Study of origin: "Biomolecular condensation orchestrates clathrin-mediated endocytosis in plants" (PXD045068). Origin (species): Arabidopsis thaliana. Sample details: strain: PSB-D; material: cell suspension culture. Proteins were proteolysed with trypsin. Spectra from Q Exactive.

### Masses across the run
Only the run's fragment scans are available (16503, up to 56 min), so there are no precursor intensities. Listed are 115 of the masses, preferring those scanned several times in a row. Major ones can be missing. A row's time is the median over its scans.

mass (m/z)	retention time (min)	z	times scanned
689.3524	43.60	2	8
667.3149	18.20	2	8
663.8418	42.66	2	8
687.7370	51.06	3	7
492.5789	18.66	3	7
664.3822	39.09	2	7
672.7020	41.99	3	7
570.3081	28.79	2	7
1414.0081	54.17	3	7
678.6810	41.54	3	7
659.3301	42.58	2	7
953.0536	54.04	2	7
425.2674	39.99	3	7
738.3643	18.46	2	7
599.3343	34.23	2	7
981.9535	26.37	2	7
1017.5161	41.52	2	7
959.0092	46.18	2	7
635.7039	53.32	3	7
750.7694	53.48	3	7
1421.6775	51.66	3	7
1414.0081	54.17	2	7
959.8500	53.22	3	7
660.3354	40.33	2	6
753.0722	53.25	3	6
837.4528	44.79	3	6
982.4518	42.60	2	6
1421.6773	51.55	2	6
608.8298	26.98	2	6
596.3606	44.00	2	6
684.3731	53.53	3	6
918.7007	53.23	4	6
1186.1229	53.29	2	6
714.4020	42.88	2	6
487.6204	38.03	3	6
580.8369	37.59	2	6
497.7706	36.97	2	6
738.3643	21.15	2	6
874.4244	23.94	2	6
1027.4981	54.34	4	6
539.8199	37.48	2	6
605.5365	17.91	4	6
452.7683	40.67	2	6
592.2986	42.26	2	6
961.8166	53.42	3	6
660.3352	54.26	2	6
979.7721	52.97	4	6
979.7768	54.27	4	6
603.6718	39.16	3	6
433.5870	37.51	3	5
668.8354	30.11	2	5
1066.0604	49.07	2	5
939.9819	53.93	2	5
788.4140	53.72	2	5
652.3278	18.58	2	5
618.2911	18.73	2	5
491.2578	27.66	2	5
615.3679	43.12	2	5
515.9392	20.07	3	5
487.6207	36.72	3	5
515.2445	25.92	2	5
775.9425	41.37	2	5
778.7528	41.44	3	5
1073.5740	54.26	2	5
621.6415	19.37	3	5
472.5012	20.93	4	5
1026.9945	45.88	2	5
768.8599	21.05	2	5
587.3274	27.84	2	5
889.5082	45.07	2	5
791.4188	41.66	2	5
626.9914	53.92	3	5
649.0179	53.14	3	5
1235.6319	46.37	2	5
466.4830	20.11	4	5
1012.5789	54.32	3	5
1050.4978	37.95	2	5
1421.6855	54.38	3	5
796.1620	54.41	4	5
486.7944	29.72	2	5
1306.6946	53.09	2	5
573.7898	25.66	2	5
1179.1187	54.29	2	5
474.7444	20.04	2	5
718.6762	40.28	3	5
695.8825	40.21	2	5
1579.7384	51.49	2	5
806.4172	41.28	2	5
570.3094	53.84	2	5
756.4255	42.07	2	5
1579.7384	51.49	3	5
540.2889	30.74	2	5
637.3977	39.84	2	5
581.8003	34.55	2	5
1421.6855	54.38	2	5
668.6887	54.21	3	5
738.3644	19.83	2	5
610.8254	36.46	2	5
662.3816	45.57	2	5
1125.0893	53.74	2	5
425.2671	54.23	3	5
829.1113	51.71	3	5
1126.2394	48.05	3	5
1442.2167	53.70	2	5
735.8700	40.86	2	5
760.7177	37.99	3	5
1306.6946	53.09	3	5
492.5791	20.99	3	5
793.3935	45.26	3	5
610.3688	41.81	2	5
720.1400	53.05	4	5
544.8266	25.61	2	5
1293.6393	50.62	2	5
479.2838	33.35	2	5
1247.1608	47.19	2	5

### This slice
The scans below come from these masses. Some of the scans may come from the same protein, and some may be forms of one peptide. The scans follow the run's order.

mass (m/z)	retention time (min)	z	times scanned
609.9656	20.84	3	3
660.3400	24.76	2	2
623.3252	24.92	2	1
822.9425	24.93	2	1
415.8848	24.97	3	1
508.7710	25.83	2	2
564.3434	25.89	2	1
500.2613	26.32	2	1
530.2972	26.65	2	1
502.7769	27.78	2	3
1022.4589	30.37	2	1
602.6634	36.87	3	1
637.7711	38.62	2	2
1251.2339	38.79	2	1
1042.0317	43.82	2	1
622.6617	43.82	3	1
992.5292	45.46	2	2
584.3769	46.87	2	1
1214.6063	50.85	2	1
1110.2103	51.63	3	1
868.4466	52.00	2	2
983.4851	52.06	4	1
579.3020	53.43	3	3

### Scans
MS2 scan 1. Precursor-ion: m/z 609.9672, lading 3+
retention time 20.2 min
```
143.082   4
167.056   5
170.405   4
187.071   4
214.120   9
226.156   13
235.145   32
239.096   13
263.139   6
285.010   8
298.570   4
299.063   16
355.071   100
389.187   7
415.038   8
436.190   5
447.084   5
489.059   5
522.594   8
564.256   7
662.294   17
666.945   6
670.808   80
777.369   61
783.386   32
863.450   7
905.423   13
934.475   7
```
Best hit: YVPKPSNHQPNNNYR (good)
Source protein: Endonuclease or glycosyl hydrolase (AN1_LOCUS16600, A0A654FJZ8)
What each peak is: y11(2+) at 670.808 | y6 at 777.369 | a2 at 235.145 | y13(2+) at 783.386 | y11-NH3(2+) at 662.294 | internal PK at 226.156 | y7 at 905.423 | y13(3+) at 522.594 | internal PSNHQ at 564.256 | y6(2+) at 389.187 | b2 at 263.139

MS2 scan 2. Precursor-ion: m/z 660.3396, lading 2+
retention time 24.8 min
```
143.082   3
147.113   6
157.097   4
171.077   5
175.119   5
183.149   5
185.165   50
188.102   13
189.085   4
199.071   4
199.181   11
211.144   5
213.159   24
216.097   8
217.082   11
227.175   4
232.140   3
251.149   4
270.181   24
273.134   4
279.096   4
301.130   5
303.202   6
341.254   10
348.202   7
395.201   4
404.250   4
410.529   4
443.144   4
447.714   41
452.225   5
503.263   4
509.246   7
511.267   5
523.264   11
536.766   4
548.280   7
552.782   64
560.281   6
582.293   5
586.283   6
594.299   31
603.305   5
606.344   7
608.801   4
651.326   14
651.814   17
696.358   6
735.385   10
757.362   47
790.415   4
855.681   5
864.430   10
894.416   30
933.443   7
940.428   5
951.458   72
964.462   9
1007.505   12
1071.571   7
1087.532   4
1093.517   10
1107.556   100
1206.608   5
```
Best hit: LLESSEISASQR (good)
Source protein: Phytochrome E (PHYE, P42498)
What each peak is: parent-H2O(2+) at 651.326 | a2 at 199.181 | y10 at 1093.517 | y9 at 964.462 | y5 at 548.280 | y11 at 1206.608 | y1 at 175.119 | y7 at 790.415 | b2 at 227.175

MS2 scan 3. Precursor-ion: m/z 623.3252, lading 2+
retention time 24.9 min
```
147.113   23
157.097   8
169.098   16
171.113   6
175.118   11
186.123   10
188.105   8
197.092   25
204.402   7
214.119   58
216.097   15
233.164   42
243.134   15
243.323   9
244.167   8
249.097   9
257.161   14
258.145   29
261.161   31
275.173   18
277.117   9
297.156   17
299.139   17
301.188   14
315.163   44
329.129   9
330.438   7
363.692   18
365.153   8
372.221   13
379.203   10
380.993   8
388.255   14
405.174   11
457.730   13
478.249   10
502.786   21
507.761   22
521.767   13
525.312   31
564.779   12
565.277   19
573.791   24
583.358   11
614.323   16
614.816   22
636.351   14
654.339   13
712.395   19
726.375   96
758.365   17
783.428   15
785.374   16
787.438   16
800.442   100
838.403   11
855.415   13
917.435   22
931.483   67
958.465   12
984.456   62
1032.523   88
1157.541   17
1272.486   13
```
Best hit: VNTMFQHIQK (firm)
Source protein: Pyruvate decarboxylase 1 (PDC1, O82647)
What each peak is: y6 at 800.442 | y8 at 1032.523 | y7 at 931.483 | b2 at 214.119 | b3 at 315.163 | y4 at 525.312 | y2-NH3 at 258.145 | b2-NH3 at 197.092 | y9(2+) at 573.791 | y1 at 147.113 | y8-H2O(2+) at 507.761 | parent-NH3(2+) at 614.816 | y9-NH3(2+) at 565.277 | y2 at 275.173 | b3-H2O at 297.156 | parent-H2O(2+) at 614.323 | internal NT at 216.097 | y2-H2O at 257.161 | y3 at 388.255 | y5-NH3 at 636.351 | y7-NH3(2+) at 457.730 | y9-H2O(2+) at 564.779 | a2 at 186.123 | internal NT-CO at 188.105
Probable co-eluting peptide: LFEEPEQAGPK, 2+, precursor 622.81. Ions: y2 at 244.167 | b2 at 261.161 | y3 at 301.188 | y4 at 372.221 | y7 at 726.375 | y8 at 855.415

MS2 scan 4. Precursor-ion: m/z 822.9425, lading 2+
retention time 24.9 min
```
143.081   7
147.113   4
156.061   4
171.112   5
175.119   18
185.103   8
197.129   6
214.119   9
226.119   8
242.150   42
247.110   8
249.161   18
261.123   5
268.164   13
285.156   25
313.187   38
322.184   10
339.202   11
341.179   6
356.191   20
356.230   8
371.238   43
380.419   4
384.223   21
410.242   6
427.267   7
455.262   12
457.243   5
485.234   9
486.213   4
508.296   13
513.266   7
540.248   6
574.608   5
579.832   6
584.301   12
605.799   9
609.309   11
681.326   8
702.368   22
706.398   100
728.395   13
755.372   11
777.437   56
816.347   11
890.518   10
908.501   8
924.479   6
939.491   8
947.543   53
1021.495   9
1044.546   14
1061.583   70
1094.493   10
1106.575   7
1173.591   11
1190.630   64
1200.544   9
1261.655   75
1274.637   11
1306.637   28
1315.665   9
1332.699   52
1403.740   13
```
Best hit: AAVAAAENGLAPTHPVR (firm)
Source protein: 14-3-3-like protein GF14 epsilon (GRF10, P48347)
What each peak is: y6 at 706.398 | y12 at 1261.655 | y10 at 1061.583 | y11 at 1190.630 | y7 at 777.437 | y9 at 947.543 | y13 at 1332.699 | y3 at 371.238 | b3 at 242.150 | b4 at 313.187 | internal NGL at 285.156 | y14(2+) at 702.368 | b5 at 384.223 | internal NGLA at 356.191 | y1 at 175.119 | y10-NH3 at 1044.546 | y14 at 1403.740 | y4 at 508.296 | b7 at 584.301 | b6 at 455.262 | internal GLAP at 339.202 | b14 at 1274.637 | b9 at 755.372 | y11-NH3 at 1173.591 | y8 at 890.518 | y13-NH3 at 1315.665 | internal AAA at 214.119 | b11 at 939.491 | a5 at 356.230 | b8-NH3 at 681.326 | a6 at 427.267 | b2 at 143.081 | internal PV at 197.129 | internal AV at 171.112

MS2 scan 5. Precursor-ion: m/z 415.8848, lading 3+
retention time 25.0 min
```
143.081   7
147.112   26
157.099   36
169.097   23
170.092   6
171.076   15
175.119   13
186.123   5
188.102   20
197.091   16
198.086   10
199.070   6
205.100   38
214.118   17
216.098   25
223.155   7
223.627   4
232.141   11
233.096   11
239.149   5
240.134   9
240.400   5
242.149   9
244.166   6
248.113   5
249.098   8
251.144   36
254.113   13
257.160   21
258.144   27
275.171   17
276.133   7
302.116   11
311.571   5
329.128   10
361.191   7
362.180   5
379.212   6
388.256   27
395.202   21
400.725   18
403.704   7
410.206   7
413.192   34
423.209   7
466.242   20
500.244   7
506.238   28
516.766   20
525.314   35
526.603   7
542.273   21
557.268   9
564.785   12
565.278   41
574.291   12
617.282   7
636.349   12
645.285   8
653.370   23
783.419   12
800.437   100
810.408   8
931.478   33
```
Same neutral mass as scan 3, at another charge and at about the same time. Recurring here: that scan's b2, y1, y2, y3, y4, y6 and y7.
Best hit: VNTMFQHIQK (firm)
Source protein: Pyruvate decarboxylase 1 (PDC1, O82647)
What each peak is: y6 at 800.437 | y9-NH3(2+) at 565.278 | internal TM-CO at 205.100 | y4 at 525.314 | internal FQH at 413.192 | y7 at 931.478 | y2-NH3 at 258.144 | y3 at 388.256 | y1 at 147.112 | internal NT at 216.098 | y5 at 653.370 | y2-H2O at 257.160 | y8(2+) at 516.766 | y7(2+) at 466.242 | internal NT-CO at 188.102 | y6(2+) at 400.725 | y2 at 275.171 | b2 at 214.118 | b2-NH3 at 197.091 | y9-H2O(2+) at 564.785 | y6-NH3 at 783.419 | y5-NH3 at 636.349 | internal TM at 233.096 | internal NT-H2O at 198.086 | internal IQ at 242.149 | parent-NH3(3+) at 410.206 | internal FQ at 276.133 | a2 at 186.123

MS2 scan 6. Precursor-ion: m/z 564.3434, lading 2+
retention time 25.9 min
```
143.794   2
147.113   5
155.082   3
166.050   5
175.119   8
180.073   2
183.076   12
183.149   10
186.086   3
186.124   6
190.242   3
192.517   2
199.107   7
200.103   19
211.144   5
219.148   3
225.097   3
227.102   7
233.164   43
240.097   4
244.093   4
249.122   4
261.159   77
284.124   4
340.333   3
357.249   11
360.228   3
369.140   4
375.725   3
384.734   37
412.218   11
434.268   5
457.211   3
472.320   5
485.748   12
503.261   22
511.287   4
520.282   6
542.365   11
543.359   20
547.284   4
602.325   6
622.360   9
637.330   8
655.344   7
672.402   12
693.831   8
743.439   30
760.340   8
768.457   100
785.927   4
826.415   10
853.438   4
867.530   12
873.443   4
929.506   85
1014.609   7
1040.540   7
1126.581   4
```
Best hit: IFVPEGKPLK (firm)
Source protein: Pyruvate decarboxylase 1 (PDC1, O82647) (or a close relative)
What each peak is: y7 at 768.457 | b2 at 261.159 | a2 at 233.164 | y7(2+) at 384.734 | y8 at 867.530 | internal PEGK at 412.218 | y5 at 542.365 | y3 at 357.249 | internal PL-CO at 183.149 | internal PEGKPL at 622.360 | internal PE at 227.102 | internal PE-CO at 199.107 | internal GK at 186.124 | y8(2+) at 434.268 | y1 at 147.113 | internal PL at 211.144 | internal PEG at 284.124 | y7-H2O(2+) at 375.725 | b3 at 360.228
Probable co-eluting peptide: AQGEAEAILAR, 2+, precursor 564.80. Ions: y1 at 175.119 | b2 at 200.103 | y4 at 472.320 | y5 at 543.359 | y6 at 672.402 | y7 at 743.439 | y9 at 929.506

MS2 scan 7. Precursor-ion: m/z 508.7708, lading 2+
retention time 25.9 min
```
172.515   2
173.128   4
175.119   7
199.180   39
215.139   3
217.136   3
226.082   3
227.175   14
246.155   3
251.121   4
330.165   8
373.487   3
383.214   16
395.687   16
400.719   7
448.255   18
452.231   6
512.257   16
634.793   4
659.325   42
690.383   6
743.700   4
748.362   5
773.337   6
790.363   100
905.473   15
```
Best hit: LIMFEHAR (firm)
Source protein: Mitochondrial import receptor subunit TOM20-2 (TOM20-2, P82873)
What each peak is: y6 at 790.363 | y5 at 659.325 | a2 at 199.180 | y4 at 512.257 | y6(2+) at 395.687 | y3 at 383.214 | b2 at 227.175 | y5(2+) at 330.165 | y1 at 175.119 | y6-NH3 at 773.337 | y7(2+) at 452.231 | y2 at 246.155

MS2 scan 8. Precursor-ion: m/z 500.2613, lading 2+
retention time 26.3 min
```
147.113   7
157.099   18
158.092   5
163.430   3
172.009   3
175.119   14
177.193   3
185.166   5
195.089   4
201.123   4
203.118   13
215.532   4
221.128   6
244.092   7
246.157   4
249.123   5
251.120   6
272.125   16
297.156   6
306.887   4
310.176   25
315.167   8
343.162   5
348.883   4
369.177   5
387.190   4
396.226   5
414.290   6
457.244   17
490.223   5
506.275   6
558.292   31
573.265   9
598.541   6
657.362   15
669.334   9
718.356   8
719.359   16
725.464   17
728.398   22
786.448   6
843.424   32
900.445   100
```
Best hit: VGDAVTFYK (firm)
Source protein: Uncharacterized protein At5g48480 (At5g48480, Q9LV66)
What each peak is: y8 at 900.445 | y7 at 843.424 | y4 at 558.292 | y2 at 310.176 | y6 at 728.398 | b2 at 157.099 | y3 at 457.244 | b3 at 272.125 | y5 at 657.362 | a4 at 315.167 | internal GDA at 244.092 | y1 at 147.113 | internal TF-CO at 221.128 | internal TF at 249.123 | b4 at 343.162 | internal DAVT at 387.190 | internal VT at 201.123

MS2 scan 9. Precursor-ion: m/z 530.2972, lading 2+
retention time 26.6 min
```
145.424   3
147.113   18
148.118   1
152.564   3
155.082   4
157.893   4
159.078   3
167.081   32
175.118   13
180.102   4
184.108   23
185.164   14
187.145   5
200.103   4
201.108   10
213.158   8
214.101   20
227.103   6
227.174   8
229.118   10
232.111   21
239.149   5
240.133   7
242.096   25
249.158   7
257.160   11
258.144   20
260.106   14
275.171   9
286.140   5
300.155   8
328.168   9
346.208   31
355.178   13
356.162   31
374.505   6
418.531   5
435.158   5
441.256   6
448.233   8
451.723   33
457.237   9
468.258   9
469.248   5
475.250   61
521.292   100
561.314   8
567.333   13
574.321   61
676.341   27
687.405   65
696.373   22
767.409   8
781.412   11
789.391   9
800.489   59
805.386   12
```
Best hit: QMLLVEAQK (firm)
Source protein: Uncharacterized protein At5g48480 (At5g48480, Q9LV66)
What each peak is: parent-H2O(2+) at 521.292 | y6 at 687.405 | y5 at 574.321 | y4 at 475.250 | y7 at 800.489 | b3-NH3 at 356.162 | y3 at 346.208 | b2-H2O at 242.096 | b6-H2O at 696.373 | a2 at 232.111 | y2-NH3 at 258.144 | y1 at 147.113 | internal LV-CO at 185.164 | b2 at 260.106 | b3-H2O at 355.178 | b5-H2O at 567.333 | y2-H2O at 257.160 | internal VE at 229.118 | b4-H2O at 468.258 | y4-H2O at 457.237 | y2 at 275.171 | b7-H2O at 767.409 | internal LL at 227.174 | internal LV at 213.158 | internal VEA at 300.155 | b4-NH3 at 469.248 | internal AQ at 200.103 | y1+i at 148.118
Probable co-eluting peptide: ASPEDIAAMR, 2+, precursor 530.76. Ions: y1 at 175.118 | y4 at 448.233 | y5 at 561.314 | y6 at 676.341 | y7 at 805.386

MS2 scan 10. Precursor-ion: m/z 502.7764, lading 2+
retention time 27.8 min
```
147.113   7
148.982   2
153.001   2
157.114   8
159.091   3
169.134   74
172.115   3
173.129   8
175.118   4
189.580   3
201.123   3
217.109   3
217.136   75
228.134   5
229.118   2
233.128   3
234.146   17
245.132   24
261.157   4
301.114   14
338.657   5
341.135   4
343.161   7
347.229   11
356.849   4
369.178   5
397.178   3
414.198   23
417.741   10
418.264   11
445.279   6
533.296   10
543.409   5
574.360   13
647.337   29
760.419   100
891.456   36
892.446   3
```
Best hit: LMLNDAISK (firm)
Source protein: Mitochondrial import receptor subunit TOM20-2 (TOM20-2, P82873)
What each peak is: y7 at 760.419 | a2 at 217.136 | y8 at 891.456 | y6 at 647.337 | b2 at 245.132 | internal LNDA at 414.198 | y2 at 234.146 | internal NDA at 301.114 | y4 at 418.264 | y3 at 347.229 | y5 at 533.296 | internal LND at 343.161 | y1 at 147.113 | internal LN at 228.134 | y4-NH3(2+) at 201.123

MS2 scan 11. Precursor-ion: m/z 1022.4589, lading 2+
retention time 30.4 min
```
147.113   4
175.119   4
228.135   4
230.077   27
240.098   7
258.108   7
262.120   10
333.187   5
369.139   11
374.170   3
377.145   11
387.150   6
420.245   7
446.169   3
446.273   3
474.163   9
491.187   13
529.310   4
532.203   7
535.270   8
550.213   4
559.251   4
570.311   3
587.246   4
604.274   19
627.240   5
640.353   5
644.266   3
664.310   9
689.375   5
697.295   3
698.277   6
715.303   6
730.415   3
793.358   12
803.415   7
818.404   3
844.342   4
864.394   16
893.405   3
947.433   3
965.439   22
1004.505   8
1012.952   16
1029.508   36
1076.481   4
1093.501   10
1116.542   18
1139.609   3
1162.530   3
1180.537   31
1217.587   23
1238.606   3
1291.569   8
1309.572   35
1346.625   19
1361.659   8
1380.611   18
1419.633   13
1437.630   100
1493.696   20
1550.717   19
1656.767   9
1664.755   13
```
Best hit: not identified
Seems to contain ions of: EQEYFETSPEYGHLASR, 2+, precursor 1021.96. Ions: y1 at 175.119 | b2 at 258.108 | y3 at 333.187 | b3 at 387.150 | y4 at 446.273 | b4 at 550.213 | y6 at 640.353 | y7 at 803.415 | y9 at 1029.508 | y10 at 1116.542 | y11 at 1217.587 | y12 at 1346.625 | y13 at 1493.696 | y14 at 1656.767

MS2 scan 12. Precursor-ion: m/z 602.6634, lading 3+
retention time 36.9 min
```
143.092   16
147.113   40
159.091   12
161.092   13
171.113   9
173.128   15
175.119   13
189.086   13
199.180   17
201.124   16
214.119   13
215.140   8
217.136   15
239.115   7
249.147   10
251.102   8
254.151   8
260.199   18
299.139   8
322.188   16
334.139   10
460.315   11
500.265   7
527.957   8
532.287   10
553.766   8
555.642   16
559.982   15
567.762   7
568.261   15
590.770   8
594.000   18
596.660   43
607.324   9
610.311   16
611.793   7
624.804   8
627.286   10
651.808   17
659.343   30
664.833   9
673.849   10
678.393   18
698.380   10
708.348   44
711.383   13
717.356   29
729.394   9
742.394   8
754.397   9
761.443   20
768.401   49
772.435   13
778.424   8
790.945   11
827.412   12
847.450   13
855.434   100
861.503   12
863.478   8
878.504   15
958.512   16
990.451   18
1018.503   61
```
Best hit: unknown

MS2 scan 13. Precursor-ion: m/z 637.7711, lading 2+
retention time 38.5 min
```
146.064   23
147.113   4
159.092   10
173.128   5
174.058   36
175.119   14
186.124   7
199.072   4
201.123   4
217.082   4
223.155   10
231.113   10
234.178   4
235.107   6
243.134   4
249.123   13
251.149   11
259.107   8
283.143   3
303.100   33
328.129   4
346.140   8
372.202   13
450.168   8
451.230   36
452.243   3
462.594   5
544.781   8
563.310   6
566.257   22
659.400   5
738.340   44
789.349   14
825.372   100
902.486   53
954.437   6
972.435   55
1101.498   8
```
Best hit: (+42.01)-MEFSTADFER (firm)
Source protein: Mitochondrial import receptor subunit TOM20-2 (TOM20-2, P82873)
What each peak is: y7 at 825.372 | y8 at 972.435 | y6 at 738.340 | b1 at 174.058 | y3 at 451.230 | b2 at 303.100 | a1 at 146.064 | y4 at 566.257 | y1 at 175.119 | b3 at 450.168 | y8-H2O at 954.437 | internal FS at 235.107

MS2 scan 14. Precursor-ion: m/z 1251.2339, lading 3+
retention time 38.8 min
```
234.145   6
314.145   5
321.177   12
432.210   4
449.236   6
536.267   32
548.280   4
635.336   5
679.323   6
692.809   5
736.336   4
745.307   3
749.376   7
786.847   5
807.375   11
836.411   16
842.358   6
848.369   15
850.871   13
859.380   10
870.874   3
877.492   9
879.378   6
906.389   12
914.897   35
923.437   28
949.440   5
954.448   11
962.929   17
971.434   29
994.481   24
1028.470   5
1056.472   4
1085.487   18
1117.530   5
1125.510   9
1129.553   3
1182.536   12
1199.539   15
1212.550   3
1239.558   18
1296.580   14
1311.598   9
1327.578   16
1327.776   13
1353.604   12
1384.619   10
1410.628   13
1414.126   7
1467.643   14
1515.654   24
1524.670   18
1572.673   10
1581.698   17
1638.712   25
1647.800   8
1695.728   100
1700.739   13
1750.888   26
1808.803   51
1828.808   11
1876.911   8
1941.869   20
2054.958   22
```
Best hit: APELHMQFMNQGMGQQILGGGGGGGGGGMASSNVSQSSK via the M+2 peak (firm)
Source protein: Mitochondrial import receptor subunit TOM20-2 (TOM20-2, P82873)
What each peak is: y21 at 1695.728 | y22 at 1808.803 | b16(2+) at 914.897 | y5 at 536.267 | b17(2+) at 971.434 | y9 at 923.437 | y20 at 1638.712 | y10 at 994.481 | b13 at 1515.654 | b18 at 2054.958 | b17 at 1941.869 | y18 at 1524.670 | y13 at 1239.558 | b9 at 1085.487 | y19 at 1581.698 | b17-NH3(2+) at 962.929 | y8 at 836.411 | b11 at 1327.578 | b10 at 1199.539 | y21(2+) at 848.369 | y14 at 1296.580 | y17 at 1467.643 | b15 at 1700.739 | y16 at 1410.628 | b15(2+) at 850.871 | b16-NH3(2+) at 906.389 | y3 at 321.177 | y15 at 1353.604 | y12 at 1182.536 | b8 at 954.448 | b7 at 807.375 | b16 at 1828.808 | b14 at 1572.673 | b12 at 1384.619 | y11 at 1125.510 | b30(2+) at 1414.126 | y7 at 749.376 | y2 at 234.145 | y4 at 449.236 | b6 at 679.323 | b15-NH3(2+) at 842.358 | y6 at 635.336 | b12(2+) at 692.809 | internal GQQ at 314.145 | b14(2+) at 786.847 | b5 at 548.280 | y4-NH3 at 432.210

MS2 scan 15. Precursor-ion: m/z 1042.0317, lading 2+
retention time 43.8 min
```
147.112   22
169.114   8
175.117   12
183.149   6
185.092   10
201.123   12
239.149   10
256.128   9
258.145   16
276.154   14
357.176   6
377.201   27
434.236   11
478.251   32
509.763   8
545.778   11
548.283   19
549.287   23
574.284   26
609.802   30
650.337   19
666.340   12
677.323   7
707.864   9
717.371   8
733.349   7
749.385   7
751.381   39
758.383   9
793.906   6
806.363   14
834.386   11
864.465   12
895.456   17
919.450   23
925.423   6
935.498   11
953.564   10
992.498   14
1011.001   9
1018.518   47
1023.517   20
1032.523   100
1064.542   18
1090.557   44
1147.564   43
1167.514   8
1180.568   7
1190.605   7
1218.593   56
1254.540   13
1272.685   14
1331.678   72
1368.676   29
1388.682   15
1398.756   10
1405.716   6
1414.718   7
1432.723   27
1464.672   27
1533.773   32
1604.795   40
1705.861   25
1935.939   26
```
Best hit: VRYEEELVEAITTATTEK via the M+1 peak (firm)
Source protein: Pyruvate decarboxylase 1 (PDC1, O82647)
What each peak is: parent-H2O(2+) at 1032.523 | b11 at 1331.678 | b10 at 1218.593 | b8 at 1018.518 | b9 at 1147.564 | b14 at 1604.795 | y7 at 751.381 | b13 at 1533.773 | y4 at 478.251 | b10(2+) at 609.802 | b12 at 1432.723 | y3 at 377.201 | b17 at 1935.939 | b9(2+) at 574.284 | b15 at 1705.861 | y5 at 549.287 | b7 at 919.450 | y1 at 147.112 | y6 at 650.337 | b4 at 548.283 | y10 at 1064.542 | y2-H2O at 258.145 | y2 at 276.154 | b6 at 806.363 | b11(2+) at 666.340 | y8 at 864.465 | y9 at 935.498 | b2-NH3 at 239.149 | b12-H2O(2+) at 707.864 | b13-H2O(2+) at 758.383 | b12-H2O at 1414.718 | b5 at 677.323 | a10 at 1190.605 | b14-H2O(2+) at 793.906

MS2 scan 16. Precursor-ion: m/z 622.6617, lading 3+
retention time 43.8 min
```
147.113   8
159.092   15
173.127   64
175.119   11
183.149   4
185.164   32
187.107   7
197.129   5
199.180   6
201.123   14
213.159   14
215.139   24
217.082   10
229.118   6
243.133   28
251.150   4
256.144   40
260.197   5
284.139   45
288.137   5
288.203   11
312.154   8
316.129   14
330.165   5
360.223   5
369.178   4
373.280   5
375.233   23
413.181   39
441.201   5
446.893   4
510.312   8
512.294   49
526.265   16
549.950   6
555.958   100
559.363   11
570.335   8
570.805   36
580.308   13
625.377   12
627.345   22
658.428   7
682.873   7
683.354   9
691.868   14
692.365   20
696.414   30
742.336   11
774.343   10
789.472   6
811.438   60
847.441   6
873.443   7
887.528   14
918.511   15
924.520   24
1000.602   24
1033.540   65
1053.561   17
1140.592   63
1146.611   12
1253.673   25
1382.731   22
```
Best hit: SLPWEISEIDAIHSLR (firm)
Source protein: Phytochrome E (PHYE, P42498)
What each peak is: y14(3+) at 555.958 | a2 at 173.127 | y10 at 1140.592 | y7 at 811.438 | y4 at 512.294 | internal PW at 284.139 | internal PW-CO at 256.144 | internal PWE at 413.181 | y10(2+) at 570.805 | y6 at 696.414 | internal EI at 243.133 | y11 at 1253.673 | y8 at 924.520 | internal EI-CO at 215.139 | y3 at 375.233 | y12 at 1382.731 | y11(2+) at 627.345 | y12(2+)+i at 692.365 | y9 at 1053.561 | internal LPWE at 526.265 | imm. W at 159.092 | b2 at 201.123 | internal WE at 316.129 | y12(2+) at 691.868 | y5 at 625.377 | y1 at 175.119 | internal PWEISE at 742.336 | y2 at 288.203 | internal SE at 217.082 | y12-NH3(2+) at 683.354 | internal EIS-H2O at 312.154 | y12-H2O(2+) at 682.873 | internal ID at 229.118 | internal EIS at 330.165 | internal IH at 251.150
Probable co-eluting peptide: VLDEMVWLIK, 2+, precursor 623.35. Ions: y1 at 147.113 | b2 at 213.159 | y2 at 260.197 | y3 at 373.280 | y4 at 559.363 | y5 at 658.428 | y6 at 789.472 | y7 at 918.511 | y8 at 1033.540

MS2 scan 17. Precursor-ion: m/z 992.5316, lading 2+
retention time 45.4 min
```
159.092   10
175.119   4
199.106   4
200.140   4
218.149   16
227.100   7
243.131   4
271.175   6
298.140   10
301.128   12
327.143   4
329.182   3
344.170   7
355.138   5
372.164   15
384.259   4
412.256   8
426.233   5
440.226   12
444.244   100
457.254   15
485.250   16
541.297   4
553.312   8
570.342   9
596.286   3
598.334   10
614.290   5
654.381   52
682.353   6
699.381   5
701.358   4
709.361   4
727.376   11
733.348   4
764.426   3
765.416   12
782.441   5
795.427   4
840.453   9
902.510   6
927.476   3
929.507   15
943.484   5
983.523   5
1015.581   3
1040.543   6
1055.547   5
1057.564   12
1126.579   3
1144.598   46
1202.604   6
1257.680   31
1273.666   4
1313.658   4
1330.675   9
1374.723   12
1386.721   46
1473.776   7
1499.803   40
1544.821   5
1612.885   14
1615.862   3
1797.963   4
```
Best hit: WGGALLELSQFQPIPEAK (firm)
Source protein: Mitochondrial import receptor subunit TOM20-2 (TOM20-2, P82873)
What each peak is: y4 at 444.244 | y6 at 654.381 | y12 at 1386.721 | y10 at 1144.598 | y13 at 1499.803 | y11 at 1257.680 | y2 at 218.149 | b5 at 485.250 | a5 at 457.254 | b4 at 372.164 | y8 at 929.507 | y14 at 1612.885 | y7-NH3 at 765.416 | y9 at 1057.564 | b3 at 301.128 | b7 at 727.376 | imm. W at 159.092 | internal PEA at 298.140 | b6 at 598.334 | b12 at 1330.675 | b8 at 840.453 | a6 at 570.342 | a4 at 344.170 | internal PE at 227.100 | y9-NH3 at 1040.543 | y4-H2O at 426.233 | y7 at 782.441 | b10 at 1055.547 | a7 at 699.381 | parent-H2O(2+) at 983.523 | b7-H2O at 709.361 | internal LE at 243.131 | y2-H2O at 200.140 | b12-NH3 at 1313.658 | y17 at 1797.963 | internal PE-CO at 199.106 | y3-H2O at 329.182 | y10-H2O at 1126.579 | y7-H2O at 764.426

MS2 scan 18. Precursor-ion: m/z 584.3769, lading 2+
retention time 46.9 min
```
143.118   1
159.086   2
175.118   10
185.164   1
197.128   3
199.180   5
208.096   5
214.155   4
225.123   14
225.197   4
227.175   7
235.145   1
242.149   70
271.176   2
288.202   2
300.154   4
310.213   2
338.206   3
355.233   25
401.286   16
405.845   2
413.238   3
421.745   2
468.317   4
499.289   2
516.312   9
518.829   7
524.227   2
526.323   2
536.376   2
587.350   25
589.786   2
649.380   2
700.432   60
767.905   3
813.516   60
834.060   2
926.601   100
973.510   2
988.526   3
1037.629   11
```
Best hit: LQLILADLLR (firm)
Source protein: Phytochrome E (PHYE, P42498)
What each peak is: y8 at 926.601 | b2 at 242.149 | y7 at 813.516 | y6 at 700.432 | b3 at 355.233 | y5 at 587.350 | y3 at 401.286 | b2-NH3 at 225.123 | y9-NH3 at 1037.629 | y1 at 175.118 | y4 at 516.312 | y9-H2O(2+) at 518.829 | internal LI at 227.175 | internal LI-CO at 199.180 | internal LAD at 300.154 | a2 at 214.155 | b4 at 468.317 | internal ILAD at 413.238 | b3-NH3 at 338.206 | y4-NH3 at 499.289 | y2 at 288.202 | y2-NH3 at 271.176

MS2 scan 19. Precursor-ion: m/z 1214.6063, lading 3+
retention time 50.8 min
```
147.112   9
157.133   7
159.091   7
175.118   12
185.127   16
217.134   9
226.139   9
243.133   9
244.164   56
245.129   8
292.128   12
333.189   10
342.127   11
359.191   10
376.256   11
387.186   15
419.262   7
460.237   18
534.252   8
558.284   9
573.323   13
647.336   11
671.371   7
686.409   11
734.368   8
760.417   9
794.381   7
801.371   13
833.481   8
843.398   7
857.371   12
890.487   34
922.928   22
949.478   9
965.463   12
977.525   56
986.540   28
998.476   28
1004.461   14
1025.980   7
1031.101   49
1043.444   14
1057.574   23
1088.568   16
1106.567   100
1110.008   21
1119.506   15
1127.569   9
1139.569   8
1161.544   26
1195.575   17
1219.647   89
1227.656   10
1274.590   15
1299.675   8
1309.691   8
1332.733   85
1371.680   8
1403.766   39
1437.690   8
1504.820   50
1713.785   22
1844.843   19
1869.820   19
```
Best hit: not identified

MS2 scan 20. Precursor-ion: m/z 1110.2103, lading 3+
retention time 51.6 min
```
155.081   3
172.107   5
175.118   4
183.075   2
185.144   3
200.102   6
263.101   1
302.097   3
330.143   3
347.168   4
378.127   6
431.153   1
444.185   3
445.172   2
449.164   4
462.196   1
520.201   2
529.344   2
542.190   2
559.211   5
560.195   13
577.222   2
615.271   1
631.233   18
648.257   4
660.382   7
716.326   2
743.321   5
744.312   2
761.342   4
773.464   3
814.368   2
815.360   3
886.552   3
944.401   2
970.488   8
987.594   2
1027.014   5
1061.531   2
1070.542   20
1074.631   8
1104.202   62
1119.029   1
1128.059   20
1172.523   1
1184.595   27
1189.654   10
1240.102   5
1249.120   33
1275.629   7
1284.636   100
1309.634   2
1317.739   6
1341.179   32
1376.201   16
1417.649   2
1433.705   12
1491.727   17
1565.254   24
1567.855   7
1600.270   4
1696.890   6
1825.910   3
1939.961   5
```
Best hit: QAFDDAIAELDSLNEESYKDSTLIMQLLR (firm)
Source protein: 14-3-3-like protein GF14 epsilon (GRF10, P48347)
What each peak is: y22(2+) at 1284.636 | parent-H2O(3+) at 1104.202 | y21(2+) at 1249.120 | y23(2+) at 1341.179 | y20(2+) at 1184.595 | y27(2+) at 1565.254 | y18(2+) at 1070.542 | y19(2+) at 1128.059 | b6-NH3 at 631.233 | y26(2+) at 1491.727 | b5-NH3 at 560.195 | y10 at 1189.654 | y16(2+) at 970.488 | y9 at 1074.631 | y13 at 1567.855 | y5 at 660.382 | y22-H2O(2+) at 1275.629 | b2 at 200.102 | y11 at 1317.739 | y14 at 1696.890 | internal FDD at 378.127 | b7-H2O at 743.321 | b5-H2O at 559.211 | y21-H2O(2+) at 1240.102 | a2 at 172.107 | y16 at 1939.961 | b3 at 347.168 | b6 at 648.257 | b7 at 761.342 | y1 at 175.118 | internal AFDD at 449.164 | b8-NH3 at 815.360 | b4-H2O at 444.185 | y7 at 886.552 | y15 at 1825.910 | b3-NH3 at 330.143 | y6 at 773.464 | internal DDA at 302.097 | b7-NH3 at 744.312 | y8 at 987.594 | b4-NH3 at 445.172 | y18-H2O(2+) at 1061.531 | y4 at 529.344 | b5 at 577.222 | b2-NH3 at 183.075 | b9-NH3 at 944.401 | b8-H2O at 814.368 | b4 at 462.196 | internal FD at 263.101

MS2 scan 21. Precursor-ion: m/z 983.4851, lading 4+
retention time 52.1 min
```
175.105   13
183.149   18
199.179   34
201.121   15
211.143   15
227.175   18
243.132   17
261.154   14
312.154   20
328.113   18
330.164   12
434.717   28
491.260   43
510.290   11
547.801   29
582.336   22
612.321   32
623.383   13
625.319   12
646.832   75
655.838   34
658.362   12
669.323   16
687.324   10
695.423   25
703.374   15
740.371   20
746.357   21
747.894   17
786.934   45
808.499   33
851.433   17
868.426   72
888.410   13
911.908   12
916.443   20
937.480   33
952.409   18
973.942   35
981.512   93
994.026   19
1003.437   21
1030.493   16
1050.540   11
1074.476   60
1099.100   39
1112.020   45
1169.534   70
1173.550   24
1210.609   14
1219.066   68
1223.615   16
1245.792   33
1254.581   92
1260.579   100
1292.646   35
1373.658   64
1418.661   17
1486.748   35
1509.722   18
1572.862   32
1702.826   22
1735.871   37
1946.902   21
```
Best hit: VGHFVEAQILESLAVDYIDESEIISVADDDHFINK (firm)
Source protein: Pyridoxal 5'-phosphate synthase-like subunit PDX1.2 (PDX12, Q9ZNR6)
What each peak is: y11 at 1260.579 | b9 at 981.512 | y22(2+) at 1254.581 | b12-H2O(2+) at 646.832 | b8 at 868.426 | y20(2+) at 1169.534 | y21(2+) at 1219.066 | y12 at 1373.658 | y9 at 1074.476 | y19(2+) at 1112.020 | b9(2+) at 491.260 | y17(2+) at 973.942 | b12-H2O at 1292.646 | y13 at 1486.748 | internal IL-CO at 199.179 | b12(2+) at 655.838 | b11(2+) at 612.321 | b10(2+) at 547.801 | b8(2+) at 434.717 | y10 at 1173.550 | y15 at 1702.826 | y8 at 1003.437 | y17 at 1946.902 | b7 at 740.371 | y16(2+) at 916.443 | internal LES-H2O at 312.154 | internal IL at 227.175 | b14(2+) at 747.894 | internal LE at 243.132 | y18(2+) at 1030.493 | b6 at 669.323 | b11 at 1223.615 | b13-H2O(2+) at 703.374 | internal SL at 201.121 | y2 at 261.154 | y7 at 888.410 | y5 at 658.362 | internal LES at 330.164 | b19(2+) at 1050.540 | y18(3+) at 687.324

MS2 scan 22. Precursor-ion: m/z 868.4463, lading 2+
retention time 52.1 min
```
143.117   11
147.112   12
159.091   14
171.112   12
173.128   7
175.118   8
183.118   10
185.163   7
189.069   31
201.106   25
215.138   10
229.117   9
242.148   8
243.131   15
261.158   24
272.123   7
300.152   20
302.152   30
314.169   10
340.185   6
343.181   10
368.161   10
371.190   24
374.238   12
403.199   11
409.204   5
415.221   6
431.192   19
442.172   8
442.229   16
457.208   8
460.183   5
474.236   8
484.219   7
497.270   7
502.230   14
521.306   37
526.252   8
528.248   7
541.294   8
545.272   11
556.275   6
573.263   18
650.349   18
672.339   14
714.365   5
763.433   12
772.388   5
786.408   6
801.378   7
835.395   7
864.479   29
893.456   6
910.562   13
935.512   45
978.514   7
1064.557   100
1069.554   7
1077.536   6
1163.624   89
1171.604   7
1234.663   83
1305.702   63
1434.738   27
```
Best hit: MGLEAAVEATLEFLNK (firm)
Source protein: Pyruvate decarboxylase 1 (PDC1, O82647) (or a close relative)
What each peak is: y9 at 1064.557 | y10 at 1163.624 | y11 at 1234.663 | y12 at 1305.702 | y8 at 935.512 | y4 at 521.306 | b2 at 189.069 | b3 at 302.152 | y7 at 864.479 | y13 at 1434.738 | y2 at 261.158 | internal GLEA at 371.190 | internal GLE at 300.152 | b4 at 431.192 | b6 at 573.263 | y5 at 650.349 | internal LE at 243.131 | b7 at 672.339 | b5 at 502.230 | internal GL at 171.112 | y1 at 147.112 | y6 at 763.433 | y3 at 374.238 | a4 at 403.199 | internal GL-CO at 143.117 | a6 at 545.272 | internal TL at 215.138 | internal LEA at 314.169 | internal VE at 229.117 | a5 at 474.236 | internal AAV at 242.148 | internal EAA at 272.123 | b8 at 801.378 | b5-H2O at 484.219

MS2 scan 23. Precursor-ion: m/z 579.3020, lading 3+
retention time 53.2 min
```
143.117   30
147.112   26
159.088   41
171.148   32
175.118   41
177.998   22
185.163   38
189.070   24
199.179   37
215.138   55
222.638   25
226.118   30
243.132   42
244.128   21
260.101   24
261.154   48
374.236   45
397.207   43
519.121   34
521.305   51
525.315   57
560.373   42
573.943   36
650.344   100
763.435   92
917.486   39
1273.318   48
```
Same neutral mass as scan 22, at another charge. The peaks in common include that scan's b2, y1, y2, y3, y4, y5 and y6.
Best hit: MGLEAAVEATLEFLNK (good)
Source protein: Pyruvate decarboxylase 1 (PDC1, O82647) (or a close relative)
What each peak is: y5 at 650.344 | y6 at 763.435 | y4 at 521.305 | y2 at 261.154 | y3 at 374.236 | y8-H2O at 917.486 | y1 at 147.112 | b2 at 189.070 | y2-NH3 at 244.128

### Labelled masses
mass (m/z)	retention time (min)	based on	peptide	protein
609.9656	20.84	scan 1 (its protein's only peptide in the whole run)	YVPKPSNHQPNNNYR	Endonuclease or glycosyl hydrolase (A0A654FJZ8) (rests on one peptide)
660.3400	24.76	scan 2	LLESSEISASQR	PHYE
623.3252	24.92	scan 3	VNTMFQHIQK	PDC1
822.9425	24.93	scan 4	AAVAAAENGLAPTHPVR	GRF10
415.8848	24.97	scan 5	VNTMFQHIQK	PDC1
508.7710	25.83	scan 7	LIMFEHAR	TOM20-2
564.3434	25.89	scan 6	IFVPEGKPLK	PDC1 (or a close relative)
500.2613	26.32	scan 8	VGDAVTFYK	At5g48480
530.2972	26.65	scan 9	QMLLVEAQK	At5g48480
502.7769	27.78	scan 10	LMLNDAISK	TOM20-2
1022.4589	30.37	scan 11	unlabelled	-
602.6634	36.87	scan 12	unlabelled	-
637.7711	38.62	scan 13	(+42.01)-MEFSTADFER	TOM20-2
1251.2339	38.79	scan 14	APELHMQFMNQGMGQQILGGGGGGGGGGMASSNVSQSSK via the M+2 peak	TOM20-2
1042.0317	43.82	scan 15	VRYEEELVEAITTATTEK via the M+1 peak	PDC1
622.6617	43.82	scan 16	SLPWEISEIDAIHSLR	PHYE
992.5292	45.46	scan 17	WGGALLELSQFQPIPEAK	TOM20-2
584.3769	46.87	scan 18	LQLILADLLR	PHYE
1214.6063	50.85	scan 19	unlabelled	-
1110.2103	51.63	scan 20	QAFDDAIAELDSLNEESYKDSTLIMQLLR	GRF10
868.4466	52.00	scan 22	MGLEAAVEATLEFLNK	PDC1 (or a close relative)
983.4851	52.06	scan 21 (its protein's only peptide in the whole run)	VGHFVEAQILESLAVDYIDESEIISVADDDHFINK	PDX12 (rests on one peptide)
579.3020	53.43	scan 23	MGLEAAVEATLEFLNK	PDC1 (or a close relative)

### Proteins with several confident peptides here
- Scans 2, 16 and 18: 3 peptides of Phytochrome E (PHYE, P42498). These scans cover residues 551-566, 895-906 and 987-996 of its 1112 residues.
- Scans 3, 5, 6, 15, 22 and 23: 4 peptides of Pyruvate decarboxylase 1 (PDC1, O82647). These scans cover residues 237-252, 393-402, 411-420 and 552-569 of its 607 residues. 2 of the peptides could also come from a close relative.
- Scans 4 and 20: 2 peptides of 14-3-3-like protein GF14 epsilon (GRF10, P48347). These scans cover residues 155-171 and 198-226 of its 254 residues.
- Scans 7, 10, 13, 14 and 17: 5 peptides of Mitochondrial import receptor subunit TOM20-2 (TOM20-2, P82873). These scans cover residues 1-18, 38-64 and 133-171 of its 210 residues.
- Scans 8 and 9: 2 peptides of Uncharacterized protein At5g48480 (At5g48480, Q9LV66). These scans cover residues 28-45 of its 166 residues.